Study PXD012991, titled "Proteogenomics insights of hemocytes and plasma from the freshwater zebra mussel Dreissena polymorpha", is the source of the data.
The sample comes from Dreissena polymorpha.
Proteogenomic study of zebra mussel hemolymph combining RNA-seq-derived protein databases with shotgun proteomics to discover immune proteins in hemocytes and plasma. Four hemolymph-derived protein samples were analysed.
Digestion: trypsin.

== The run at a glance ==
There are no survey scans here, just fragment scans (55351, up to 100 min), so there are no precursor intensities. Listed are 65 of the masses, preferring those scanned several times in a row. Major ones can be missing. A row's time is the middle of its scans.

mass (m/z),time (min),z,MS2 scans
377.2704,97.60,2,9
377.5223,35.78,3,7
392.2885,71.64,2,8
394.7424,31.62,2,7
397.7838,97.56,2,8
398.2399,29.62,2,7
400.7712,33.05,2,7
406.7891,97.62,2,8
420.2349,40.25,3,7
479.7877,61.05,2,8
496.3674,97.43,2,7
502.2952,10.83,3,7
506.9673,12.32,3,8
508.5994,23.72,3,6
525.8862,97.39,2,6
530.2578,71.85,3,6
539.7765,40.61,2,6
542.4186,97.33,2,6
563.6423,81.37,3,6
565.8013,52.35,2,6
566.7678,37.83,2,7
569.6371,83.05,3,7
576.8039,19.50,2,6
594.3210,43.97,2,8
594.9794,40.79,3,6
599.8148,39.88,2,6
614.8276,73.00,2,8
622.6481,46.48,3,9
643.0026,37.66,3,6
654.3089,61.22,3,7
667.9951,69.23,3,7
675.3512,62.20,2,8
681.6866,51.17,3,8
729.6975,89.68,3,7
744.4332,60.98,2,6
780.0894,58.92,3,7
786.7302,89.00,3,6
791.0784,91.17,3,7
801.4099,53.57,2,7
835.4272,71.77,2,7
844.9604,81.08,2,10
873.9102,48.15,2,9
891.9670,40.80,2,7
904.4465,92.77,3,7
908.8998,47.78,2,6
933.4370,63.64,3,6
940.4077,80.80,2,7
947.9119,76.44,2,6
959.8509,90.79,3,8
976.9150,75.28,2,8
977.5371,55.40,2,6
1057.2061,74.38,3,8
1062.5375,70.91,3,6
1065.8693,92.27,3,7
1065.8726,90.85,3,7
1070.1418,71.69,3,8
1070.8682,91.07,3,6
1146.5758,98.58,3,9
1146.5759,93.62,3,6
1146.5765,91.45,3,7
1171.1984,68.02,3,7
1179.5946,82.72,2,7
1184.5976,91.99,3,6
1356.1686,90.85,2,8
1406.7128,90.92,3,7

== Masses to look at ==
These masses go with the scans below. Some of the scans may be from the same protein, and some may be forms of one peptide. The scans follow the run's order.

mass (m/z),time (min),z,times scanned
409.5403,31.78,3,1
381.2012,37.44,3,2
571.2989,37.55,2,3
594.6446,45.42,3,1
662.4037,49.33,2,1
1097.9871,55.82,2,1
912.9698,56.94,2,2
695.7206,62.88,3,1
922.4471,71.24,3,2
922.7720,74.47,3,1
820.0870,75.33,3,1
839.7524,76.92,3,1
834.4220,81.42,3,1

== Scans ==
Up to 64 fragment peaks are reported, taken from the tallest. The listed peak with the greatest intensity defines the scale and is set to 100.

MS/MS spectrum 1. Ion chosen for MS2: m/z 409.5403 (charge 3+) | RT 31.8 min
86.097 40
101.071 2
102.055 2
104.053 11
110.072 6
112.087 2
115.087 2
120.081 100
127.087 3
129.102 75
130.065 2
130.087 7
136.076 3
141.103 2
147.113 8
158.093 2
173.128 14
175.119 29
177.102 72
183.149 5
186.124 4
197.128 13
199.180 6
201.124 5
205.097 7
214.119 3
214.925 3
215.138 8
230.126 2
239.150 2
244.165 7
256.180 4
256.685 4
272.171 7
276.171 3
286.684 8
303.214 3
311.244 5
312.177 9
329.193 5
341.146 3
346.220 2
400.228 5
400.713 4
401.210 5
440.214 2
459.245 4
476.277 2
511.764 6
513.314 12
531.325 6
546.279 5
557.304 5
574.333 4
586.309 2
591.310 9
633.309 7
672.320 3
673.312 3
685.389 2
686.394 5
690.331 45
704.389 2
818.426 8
Candidates, best first:
* GFGFKGSSFHR (confidence 99%)
Labelled peaks: 110.072 Imm-H; 112.087 Imm-R-NH3; 120.081 Imm-F; 158.093 y1-NH3; 175.119 y1; 177.102 a2; 186.124 int. KG; 205.097 b2; 230.126 y3^2; 276.171 int. FK; 312.177 y2; 400.713 y7-H2O^2; 459.245 y3; 511.764 y9^2; 546.279 y4; 633.309 y5; 672.320 y6-H2O; 673.312 y6-NH3; 690.331 y6; 818.426 y7

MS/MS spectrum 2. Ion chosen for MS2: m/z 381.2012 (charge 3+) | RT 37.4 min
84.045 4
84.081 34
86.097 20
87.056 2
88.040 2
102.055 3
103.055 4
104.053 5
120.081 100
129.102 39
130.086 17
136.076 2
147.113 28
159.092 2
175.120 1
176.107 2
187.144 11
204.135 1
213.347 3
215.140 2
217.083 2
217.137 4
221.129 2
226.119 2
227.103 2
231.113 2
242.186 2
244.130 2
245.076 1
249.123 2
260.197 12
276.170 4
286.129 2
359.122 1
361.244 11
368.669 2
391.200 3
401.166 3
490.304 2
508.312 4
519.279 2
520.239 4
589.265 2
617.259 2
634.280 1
Candidates, best first:
* FKDENFTLK (confidence 99%)
Labelled peaks: 84.045 Imm-E-H2O; 84.081 Imm-K-NH3; 86.097 Imm-L/I; 87.056 Imm-N; 88.040 Imm-D; 102.055 Imm-E; 120.081 Imm-F; 129.102 y1-H2O; 130.086 y1-NH3; 147.113 y1; 187.144 int. TL-CO; 215.140 int. TL; 217.083 int. DE-CO; 221.129 int. FT-CO; 231.113 int. FT-H2O; 242.186 y2-H2O; 244.130 int. KD; 245.076 int. DE; 249.123 int. FT; 260.197 y2; 276.170 b2; 359.122 int. DEN; 361.244 y3; 391.200 b3; 490.304 y4-H2O; 508.312 y4; 520.239 b4; 617.259 b5-NH3; 634.280 b5

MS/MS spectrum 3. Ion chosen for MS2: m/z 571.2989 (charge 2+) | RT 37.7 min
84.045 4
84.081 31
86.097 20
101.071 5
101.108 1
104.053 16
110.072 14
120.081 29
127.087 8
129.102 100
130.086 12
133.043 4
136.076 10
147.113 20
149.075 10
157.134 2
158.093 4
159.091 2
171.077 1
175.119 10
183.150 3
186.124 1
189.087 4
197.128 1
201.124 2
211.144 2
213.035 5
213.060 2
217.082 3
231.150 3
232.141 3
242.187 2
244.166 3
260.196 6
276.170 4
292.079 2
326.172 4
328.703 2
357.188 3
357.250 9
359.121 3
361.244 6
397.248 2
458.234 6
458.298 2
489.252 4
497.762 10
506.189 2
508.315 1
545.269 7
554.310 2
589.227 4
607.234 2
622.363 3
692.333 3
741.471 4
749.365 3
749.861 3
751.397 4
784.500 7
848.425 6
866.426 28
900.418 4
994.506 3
Same neutral mass as scan 2, at another charge and at about the same time. Recurring here: that scan's b2, y1, y2, y3 and y4.
Candidates, best first:
* FKDENFTLK (confidence 99%)
Labelled peaks: 84.045 Imm-E-H2O; 84.081 Imm-K-NH3; 86.097 Imm-L/I; 101.108 Imm-K; 120.081 Imm-F; 129.102 y1-H2O; 130.086 y1-NH3; 147.113 y1; 242.187 y2-H2O; 260.196 y2; 276.170 b2; 359.121 int. DEN; 361.244 y3; 489.252 y8-NH3^2; 497.762 y8^2; 506.189 int. DENF; 508.315 y4; 622.363 y5; 751.397 y6; 866.426 y7

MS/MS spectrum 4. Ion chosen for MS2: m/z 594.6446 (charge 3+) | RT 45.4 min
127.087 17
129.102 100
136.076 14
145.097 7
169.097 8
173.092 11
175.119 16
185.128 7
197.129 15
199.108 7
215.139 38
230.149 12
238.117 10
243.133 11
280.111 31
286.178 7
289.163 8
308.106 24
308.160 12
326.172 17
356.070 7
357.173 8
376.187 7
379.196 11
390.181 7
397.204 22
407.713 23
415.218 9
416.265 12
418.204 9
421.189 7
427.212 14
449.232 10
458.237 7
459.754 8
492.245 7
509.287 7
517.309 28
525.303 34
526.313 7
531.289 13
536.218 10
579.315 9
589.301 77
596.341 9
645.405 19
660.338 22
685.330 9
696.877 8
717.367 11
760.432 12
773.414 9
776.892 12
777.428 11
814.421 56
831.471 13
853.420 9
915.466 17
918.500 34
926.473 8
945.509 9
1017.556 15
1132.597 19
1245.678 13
Candidates, best first:
* TKC[Carbamidomethyl]FLDVSADKTALGR (confidence 99%)
Labelled peaks: 175.119 y1; 230.149 b2; 286.178 int. TAL; 376.187 int. FLD; 390.181 b3; 416.265 y4; 421.189 int. C[Carbamidomethyl]FL; 459.754 y9^2; 509.287 y10^2; 517.309 y5; 536.218 int. C[Carbamidomethyl]FLD; 645.405 y6; 696.877 y13^2; 760.432 y7; 776.892 y14^2; 831.471 y8; 918.500 y9; 1132.597 y11; 1245.678 y12
Likely also present: EITALAPPTM[Oxidation]K [z=2] - 243.133 b2; 415.218 b4; 492.245 y4; 589.301 y5; 660.338 y6; 945.509 y9

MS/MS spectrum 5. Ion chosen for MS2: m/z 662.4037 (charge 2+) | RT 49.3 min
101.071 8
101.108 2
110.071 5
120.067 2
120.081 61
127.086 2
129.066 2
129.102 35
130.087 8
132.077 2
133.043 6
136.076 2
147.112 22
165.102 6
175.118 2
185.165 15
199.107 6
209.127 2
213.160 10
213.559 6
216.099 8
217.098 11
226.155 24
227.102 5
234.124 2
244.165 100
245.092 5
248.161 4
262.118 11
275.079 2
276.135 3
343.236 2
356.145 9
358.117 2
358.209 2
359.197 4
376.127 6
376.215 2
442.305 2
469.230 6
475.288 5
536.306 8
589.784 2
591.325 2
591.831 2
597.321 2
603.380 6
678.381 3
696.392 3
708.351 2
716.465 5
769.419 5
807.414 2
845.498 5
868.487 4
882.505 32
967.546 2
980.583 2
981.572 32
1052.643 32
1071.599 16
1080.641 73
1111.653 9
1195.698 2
Candidates, best first:
* IVVELRGDVVPK (confidence 90%)
Labelled peaks: 101.108 Imm-K; 129.102 y1-H2O; 130.087 y1-NH3; 147.112 y1; 185.165 a2; 213.160 b2; 226.155 y2-H2O; 244.165 y2; 343.236 y3; 442.305 y4; 597.321 y6-NH3; 882.505 b8; 981.572 b9; 1052.643 a10; 1080.641 b10; 1111.653 y10

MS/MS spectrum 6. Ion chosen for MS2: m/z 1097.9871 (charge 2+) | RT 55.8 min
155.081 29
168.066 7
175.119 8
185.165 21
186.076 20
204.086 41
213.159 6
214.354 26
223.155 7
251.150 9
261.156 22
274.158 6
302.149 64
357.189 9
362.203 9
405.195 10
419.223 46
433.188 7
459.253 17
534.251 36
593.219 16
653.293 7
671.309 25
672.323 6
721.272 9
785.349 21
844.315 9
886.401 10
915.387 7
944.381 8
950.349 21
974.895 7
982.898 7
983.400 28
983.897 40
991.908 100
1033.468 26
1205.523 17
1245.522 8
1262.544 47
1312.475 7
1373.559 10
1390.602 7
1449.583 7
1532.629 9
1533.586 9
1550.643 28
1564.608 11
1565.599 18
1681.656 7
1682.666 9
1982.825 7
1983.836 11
Candidates, best first:
* VIPGFMC[Carbamidomethyl]QGGDFTNHN[Deamidated]GTGGK (confidence 99%)
Labelled peaks: 155.081 int. PG; 185.165 a2; 213.159 b2; 261.156 y3; 302.149 int. PGF; 362.203 y4; 419.223 y5; 433.188 int. PGFM; 534.251 y6; 593.219 int. PGFMC[Carbamidomethyl]; 653.293 y7-H2O; 671.309 y7; 785.349 y8; 886.401 y9; 982.898 y19-H2O^2; 983.400 y19-NH3^2; 983.897 y19-NH3^2+i; 991.908 y19^2; 1033.468 y10; 1205.523 y12; 1245.522 y13-NH3; 1262.544 y13; 1373.559 y14-NH3; 1390.602 y14; 1532.629 y15-H2O; 1533.586 y15-NH3; 1550.643 y15; 1681.656 y16; 1682.666 y16+i; 1982.825 y19; 1983.836 y19+i

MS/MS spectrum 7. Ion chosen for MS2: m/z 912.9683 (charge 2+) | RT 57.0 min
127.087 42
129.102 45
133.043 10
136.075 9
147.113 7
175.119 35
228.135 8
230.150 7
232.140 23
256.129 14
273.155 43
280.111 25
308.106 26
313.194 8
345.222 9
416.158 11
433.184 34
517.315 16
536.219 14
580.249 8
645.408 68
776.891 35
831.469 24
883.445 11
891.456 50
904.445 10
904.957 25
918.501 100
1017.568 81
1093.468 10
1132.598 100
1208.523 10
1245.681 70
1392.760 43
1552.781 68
Compared with scan 4, this peptide measures about 43.01 Da heavier. The peaks in common include that scan's y1, y5, y6, y8, y9, y11, y12 and y14^2. Moved by the same mass: that scan's b2 to 273.155, b3 to 433.184.
Candidates, best first:
* TK[Carbamyl]C[Carbamidomethyl]FLDVSADKTALGR (confidence 80%)
* [Carbamyl]-TKC[Carbamidomethyl]FLDVSADKTALGR (confidence 5%)
Labelled peaks for the leading candidate: 133.043 Imm-C(cam); 175.119 y1; 230.150 int. KT; 232.140 y2; 256.129 b2-NH3; 273.155 b2; 280.111 int. C[Carbamidomethyl]F-CO; 308.106 int. C[Carbamidomethyl]F; 345.222 y3; 416.158 b3-NH3; 433.184 b3; 517.315 y5; 536.219 int. C[Carbamidomethyl]FLD; 580.249 b4; 645.408 y6; 776.891 y14^2; 831.469 y8; 904.445 precursor-NH3^2; 918.501 y9; 1017.568 y10; 1132.598 y11; 1245.681 y12; 1392.760 y13; 1552.781 y14

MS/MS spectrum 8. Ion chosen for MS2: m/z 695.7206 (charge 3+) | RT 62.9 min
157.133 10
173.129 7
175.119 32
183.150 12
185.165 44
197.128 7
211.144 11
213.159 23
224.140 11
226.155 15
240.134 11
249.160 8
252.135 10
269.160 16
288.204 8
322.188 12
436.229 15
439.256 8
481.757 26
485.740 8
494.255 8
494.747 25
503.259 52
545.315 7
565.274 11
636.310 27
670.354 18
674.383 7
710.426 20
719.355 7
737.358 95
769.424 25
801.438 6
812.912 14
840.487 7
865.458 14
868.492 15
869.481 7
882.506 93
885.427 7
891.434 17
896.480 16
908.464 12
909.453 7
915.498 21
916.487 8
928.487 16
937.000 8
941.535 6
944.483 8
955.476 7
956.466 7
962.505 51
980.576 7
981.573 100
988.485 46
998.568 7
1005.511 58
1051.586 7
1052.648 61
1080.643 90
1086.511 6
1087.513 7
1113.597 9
Relative to scan 5, this peptide measures about 761.35 Da heavier. Recurring here: scan 5's b2, b8, b9 and b10. Shifted by that mass: that scan's y1 to 908.464 (y7 here), y2 to 1005.511 (y8 here).
Candidates, best first:
* IVVELRGDVVPK[Carbamyl]TAENFR (confidence 90%)
Labelled peaks: 175.119 y1; 185.165 a2; 197.128 int. VP; 213.159 b2; 269.160 int. PK[Carbamyl]; 322.188 y2; 436.229 y3; 494.255 y8-H2O^2; 494.747 y8-NH3^2; 503.259 y8^2; 565.274 y4; 636.310 y5; 737.358 y6; 882.506 b8; 891.434 y7-NH3; 908.464 y7; 928.487 y16-NH3^2; 937.000 y16^2; 981.573 b9; 988.485 y8-NH3; 1005.511 y8; 1052.648 a10; 1080.643 b10

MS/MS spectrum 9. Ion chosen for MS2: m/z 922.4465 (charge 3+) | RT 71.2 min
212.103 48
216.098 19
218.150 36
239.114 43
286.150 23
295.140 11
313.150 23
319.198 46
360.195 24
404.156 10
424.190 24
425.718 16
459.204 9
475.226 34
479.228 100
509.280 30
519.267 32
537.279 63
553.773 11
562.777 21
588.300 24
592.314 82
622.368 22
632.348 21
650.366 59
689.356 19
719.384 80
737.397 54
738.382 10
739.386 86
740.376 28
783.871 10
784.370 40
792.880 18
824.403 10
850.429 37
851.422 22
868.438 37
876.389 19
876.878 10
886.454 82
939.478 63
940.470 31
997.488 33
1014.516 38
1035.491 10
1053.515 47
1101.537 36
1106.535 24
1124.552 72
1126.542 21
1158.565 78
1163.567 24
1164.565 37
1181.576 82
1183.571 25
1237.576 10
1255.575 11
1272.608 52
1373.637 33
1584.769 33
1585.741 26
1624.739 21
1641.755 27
Candidates, best first:
* HTGAGILSMANAGPNTNGSQFFLC[Carbamidomethyl]TAK (confidence 99%)
Labelled peaks: 212.103 int. PN; 216.098 int. NT; 218.150 y2; 239.114 b2; 295.140 int. PNT-H2O; 313.150 int. PNT; 319.198 y3; 360.195 b8-H2O^2; 424.190 b5; 425.718 b9-H2O^2; 479.228 y4; 509.280 a6; 519.267 b6-H2O; 537.279 b6; 553.773 b12-H2O^2; 562.777 b12^2; 592.314 y5; 622.368 a7; 632.348 b7-H2O; 650.366 b7; 719.384 b8-H2O; 737.397 b8; 739.386 y6; 783.871 y14-H2O^2; 784.370 y14-NH3^2; 792.880 y14^2; 850.429 b9-H2O; 868.438 b9; 886.454 y7; 939.478 b10; 997.488 y8-NH3; 1014.516 y8; 1035.491 b11-H2O; 1053.515 b11; 1101.537 y9; 1106.535 b12-H2O; 1124.552 b12; 1158.565 y10; 1163.567 b13-H2O; 1164.565 b13-NH3; 1181.576 b13; 1255.575 y11-NH3; 1272.608 y11; 1373.637 y12; 1584.769 y14; 1624.739 y15-NH3; 1641.755 y15

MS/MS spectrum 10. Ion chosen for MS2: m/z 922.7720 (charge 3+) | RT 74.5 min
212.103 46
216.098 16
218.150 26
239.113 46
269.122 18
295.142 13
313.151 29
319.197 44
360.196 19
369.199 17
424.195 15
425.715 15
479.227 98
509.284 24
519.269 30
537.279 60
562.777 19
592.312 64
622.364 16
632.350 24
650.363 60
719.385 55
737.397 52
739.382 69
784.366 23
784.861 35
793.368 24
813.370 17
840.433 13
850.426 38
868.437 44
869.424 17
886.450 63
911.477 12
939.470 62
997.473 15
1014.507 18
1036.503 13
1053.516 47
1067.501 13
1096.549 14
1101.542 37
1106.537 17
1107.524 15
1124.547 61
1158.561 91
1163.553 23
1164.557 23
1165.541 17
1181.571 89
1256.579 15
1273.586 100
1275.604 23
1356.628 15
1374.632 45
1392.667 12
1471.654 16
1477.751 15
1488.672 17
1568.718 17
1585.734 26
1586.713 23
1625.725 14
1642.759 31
Compared with scan 9, this peptide measures about 0.98 Da heavier. Shared peaks include scan 9's y3, y4, y5, y6, y7, y8, y9 and y10. Shifted by that mass, divided by the ion's charge: scan 9's y11 to 1273.586, y12 to 1374.632, y14 to 1585.734, y14^2 to 793.368, y15 to 1642.759.
Candidates, best first:
* HTGAGILSMANAGPNTN[Deamidated]GSQFFLC[Carbamidomethyl]TAK (confidence 99%)
Labelled peaks: 212.103 int. PN; 216.098 int. NT; 218.150 y2; 239.113 b2; 269.122 int. GPN; 295.142 int. FF; 313.151 int. PNT; 319.197 y3; 360.196 b8-H2O^2; 369.199 b8^2; 424.195 b5; 425.715 b9-H2O^2; 479.227 y4; 509.284 a6; 519.269 b6-H2O; 537.279 b6; 562.777 b12^2; 592.312 y5; 622.364 a7; 632.350 b7-H2O; 650.363 b7; 719.385 b8-H2O; 737.397 b8; 739.382 y6; 784.366 y14-H2O^2; 784.861 y14-NH3^2; 793.368 y14^2; 813.370 y15-NH3^2; 840.433 a9; 850.426 b9-H2O; 868.437 b9; 869.424 y7-NH3; 886.450 y7; 911.477 a10; 939.470 b10; 997.473 y8-NH3; 1014.507 y8; 1053.516 b11; 1096.549 a12; 1101.542 y9; 1106.537 b12-H2O; 1107.524 b12-NH3; 1124.547 b12; 1158.561 y10; 1163.553 b13-H2O; 1164.557 b13-NH3; 1181.571 b13; 1273.586 y11; 1356.628 y12-H2O; 1374.632 y12; 1392.667 b15; 1471.654 y13-NH3; 1488.672 y13; 1568.718 y14-NH3; 1585.734 y14; 1625.725 y15-NH3; 1642.759 y15

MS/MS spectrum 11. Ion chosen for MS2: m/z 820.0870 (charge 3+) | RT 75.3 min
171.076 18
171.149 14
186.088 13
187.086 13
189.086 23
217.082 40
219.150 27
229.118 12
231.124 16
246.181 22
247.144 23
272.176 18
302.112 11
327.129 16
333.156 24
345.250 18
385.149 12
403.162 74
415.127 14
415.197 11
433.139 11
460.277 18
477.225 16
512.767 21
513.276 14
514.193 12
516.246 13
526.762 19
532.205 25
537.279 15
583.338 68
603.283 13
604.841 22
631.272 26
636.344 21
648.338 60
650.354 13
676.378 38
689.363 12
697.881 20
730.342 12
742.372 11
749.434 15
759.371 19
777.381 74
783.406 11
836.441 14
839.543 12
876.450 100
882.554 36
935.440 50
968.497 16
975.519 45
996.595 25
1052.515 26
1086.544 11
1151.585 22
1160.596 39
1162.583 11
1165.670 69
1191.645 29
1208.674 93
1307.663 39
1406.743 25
Candidates, best first:
* TDWLDGKHVVFGQVVEGMDVVK (confidence 99%)
Labelled peaks: 186.088 int. GQ; 189.086 a2; 217.082 b2; 219.150 int. VF-CO; 229.118 int. LD; 246.181 y2; 247.144 int. VF; 302.112 int. DW; 333.156 int. FGQ; 345.250 y3; 385.149 b3-H2O; 403.162 b3; 415.197 int. DWL; 433.139 int. EGMD; 460.277 y4; 477.225 b8^2; 516.246 b4; 526.762 b9^2; 631.272 b5; 648.338 y6; 742.372 b13^2; 759.371 y7-H2O; 777.381 y7; 876.450 y8; 935.440 b8-H2O; 975.519 y9; 1052.515 b9; 1086.544 y10-NH3; 1151.585 b10; 1160.596 y11; 1307.663 y12; 1406.743 y13

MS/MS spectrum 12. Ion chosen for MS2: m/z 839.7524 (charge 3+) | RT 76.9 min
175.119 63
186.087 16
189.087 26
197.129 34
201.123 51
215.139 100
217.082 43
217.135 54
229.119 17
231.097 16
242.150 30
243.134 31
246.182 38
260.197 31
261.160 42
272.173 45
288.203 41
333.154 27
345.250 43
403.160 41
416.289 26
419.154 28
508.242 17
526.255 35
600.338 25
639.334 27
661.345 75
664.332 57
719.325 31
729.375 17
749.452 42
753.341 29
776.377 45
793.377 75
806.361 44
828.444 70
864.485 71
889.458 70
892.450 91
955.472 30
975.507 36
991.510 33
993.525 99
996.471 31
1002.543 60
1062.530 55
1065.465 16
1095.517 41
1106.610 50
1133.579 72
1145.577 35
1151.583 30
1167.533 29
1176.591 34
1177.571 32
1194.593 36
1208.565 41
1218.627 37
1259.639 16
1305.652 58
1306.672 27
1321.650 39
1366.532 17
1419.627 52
Compared with scan 11, the neutral mass is about 59.00 Da heavier. Recurring here: scan 11's b2, b3, y2 and y3.
Candidates, best first:
* TDWLDGK[Carbamyl]HVVFGQVVEGM[Oxidation]DVVK (confidence 90%)
Labelled peaks: 189.087 a2; 217.082 b2; 246.182 y2; 333.154 int. FGQ; 345.250 y3; 403.160 b3; 600.338 y6-CH4SO; 664.332 y6; 729.375 y7-CH4SO; 793.377 y7; 828.444 y8-CH4SO; 892.450 y8; 991.510 y9; 996.471 b8; 1095.517 b9; 1176.591 y11; 1177.571 b10-NH3; 1194.593 b10; 1305.652 y12-H2O

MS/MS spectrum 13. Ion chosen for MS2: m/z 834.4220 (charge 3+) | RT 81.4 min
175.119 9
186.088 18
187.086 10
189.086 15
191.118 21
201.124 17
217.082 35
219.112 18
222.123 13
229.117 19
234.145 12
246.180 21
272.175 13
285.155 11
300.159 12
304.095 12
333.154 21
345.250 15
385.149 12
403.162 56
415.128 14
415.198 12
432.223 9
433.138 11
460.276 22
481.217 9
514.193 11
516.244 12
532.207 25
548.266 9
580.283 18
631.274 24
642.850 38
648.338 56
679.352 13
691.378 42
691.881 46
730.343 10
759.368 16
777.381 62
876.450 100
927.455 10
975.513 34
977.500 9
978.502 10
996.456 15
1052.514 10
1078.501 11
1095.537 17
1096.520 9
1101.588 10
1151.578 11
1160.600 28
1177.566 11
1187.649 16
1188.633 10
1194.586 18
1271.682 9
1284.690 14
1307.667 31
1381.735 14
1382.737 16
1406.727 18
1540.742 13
Against scan 12, this peptide measures about 15.99 Da lighter. The peaks in common include that scan's b2, b3, b8, b10, y2 and y3. Shifted by that mass: scan 12's y6 to 648.338, y7 to 777.381, y8 to 876.450, y9 to 975.513, y11 to 1160.600.
Candidates, best first:
* TDWLDGK[Carbamyl]HVVFGQVVEGMDVVK (confidence 90%)
Labelled peaks: 186.088 int. GQ; 189.086 a2; 201.124 int. LD-CO; 217.082 b2; 229.117 int. LD; 246.180 y2; 285.155 int. GQV; 304.095 int. GMD; 333.154 int. FGQ; 345.250 y3; 385.149 b3-H2O; 403.162 b3; 415.198 int. DWL; 432.223 int. VFGQ; 433.138 int. EGMD; 460.276 y4; 481.217 int. DGK[Carbamyl]H; 516.244 b4; 548.266 b9^2; 631.274 b5; 648.338 y6; 759.368 y7-H2O; 777.381 y7; 876.450 y8; 927.455 b16^2; 975.513 y9; 996.456 b8; 1078.501 b9-NH3; 1160.600 y11; 1177.566 b10-NH3; 1194.586 b10; 1307.667 y12; 1406.727 y13

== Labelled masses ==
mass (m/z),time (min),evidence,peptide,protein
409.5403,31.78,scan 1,GFGFKGSSFHR,Peptidyl-prolyl cis-trans isomerase (A0A9D4RLG6)
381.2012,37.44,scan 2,FKDENFTLK,Peptidyl-prolyl cis-trans isomerase (A0A9D4RLG6)
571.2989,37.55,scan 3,FKDENFTLK,Peptidyl-prolyl cis-trans isomerase (A0A9D4RLG6)
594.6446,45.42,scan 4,TKC[Carbamidomethyl]FLDVSADKTALGR,Peptidyl-prolyl cis-trans isomerase (A0A9D4RLG6)
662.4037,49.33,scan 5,IVVELRGDVVPK,Peptidyl-prolyl cis-trans isomerase (A0A9D4RLG6)
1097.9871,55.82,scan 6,VIPGFMC[Carbamidomethyl]QGGDFTNHN[Deamidated]GTGGK,Peptidyl-prolyl cis-trans isomerase (A0A9D4RLG6)
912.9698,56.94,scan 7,TK[Carbamyl]C[Carbamidomethyl]FLDVSADKTALGR (site uncertain),Peptidyl-prolyl cis-trans isomerase (A0A9D4RLG6)
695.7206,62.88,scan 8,IVVELRGDVVPK[Carbamyl]TAENFR,Peptidyl-prolyl cis-trans isomerase (A0A9D4RLG6)
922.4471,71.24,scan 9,HTGAGILSMANAGPNTNGSQFFLC[Carbamidomethyl]TAK,Peptidyl-prolyl cis-trans isomerase (A0A9D4RLG6)
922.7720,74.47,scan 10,HTGAGILSMANAGPNTN[Deamidated]GSQFFLC[Carbamidomethyl]TAK,Peptidyl-prolyl cis-trans isomerase (A0A9D4RLG6)
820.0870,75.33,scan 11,TDWLDGKHVVFGQVVEGMDVVK,Peptidyl-prolyl cis-trans isomerase (A0A9D4RLG6)
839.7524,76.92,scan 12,TDWLDGK[Carbamyl]HVVFGQVVEGM[Oxidation]DVVK,Peptidyl-prolyl cis-trans isomerase (A0A9D4RLG6)
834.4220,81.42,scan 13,TDWLDGK[Carbamyl]HVVFGQVVEGMDVVK,Peptidyl-prolyl cis-trans isomerase (A0A9D4RLG6)

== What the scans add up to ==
- Scans 1, 2, 3, 4, 5, 6, 7, 8, 9, 10, 11, 12 and 13: 8 peptides of Peptidyl-prolyl cis-trans isomerase (DPMN_034982, A0A9D4RLG6). These scans cover residues 4-37, 45-76 and 83-140 of its 164 residues.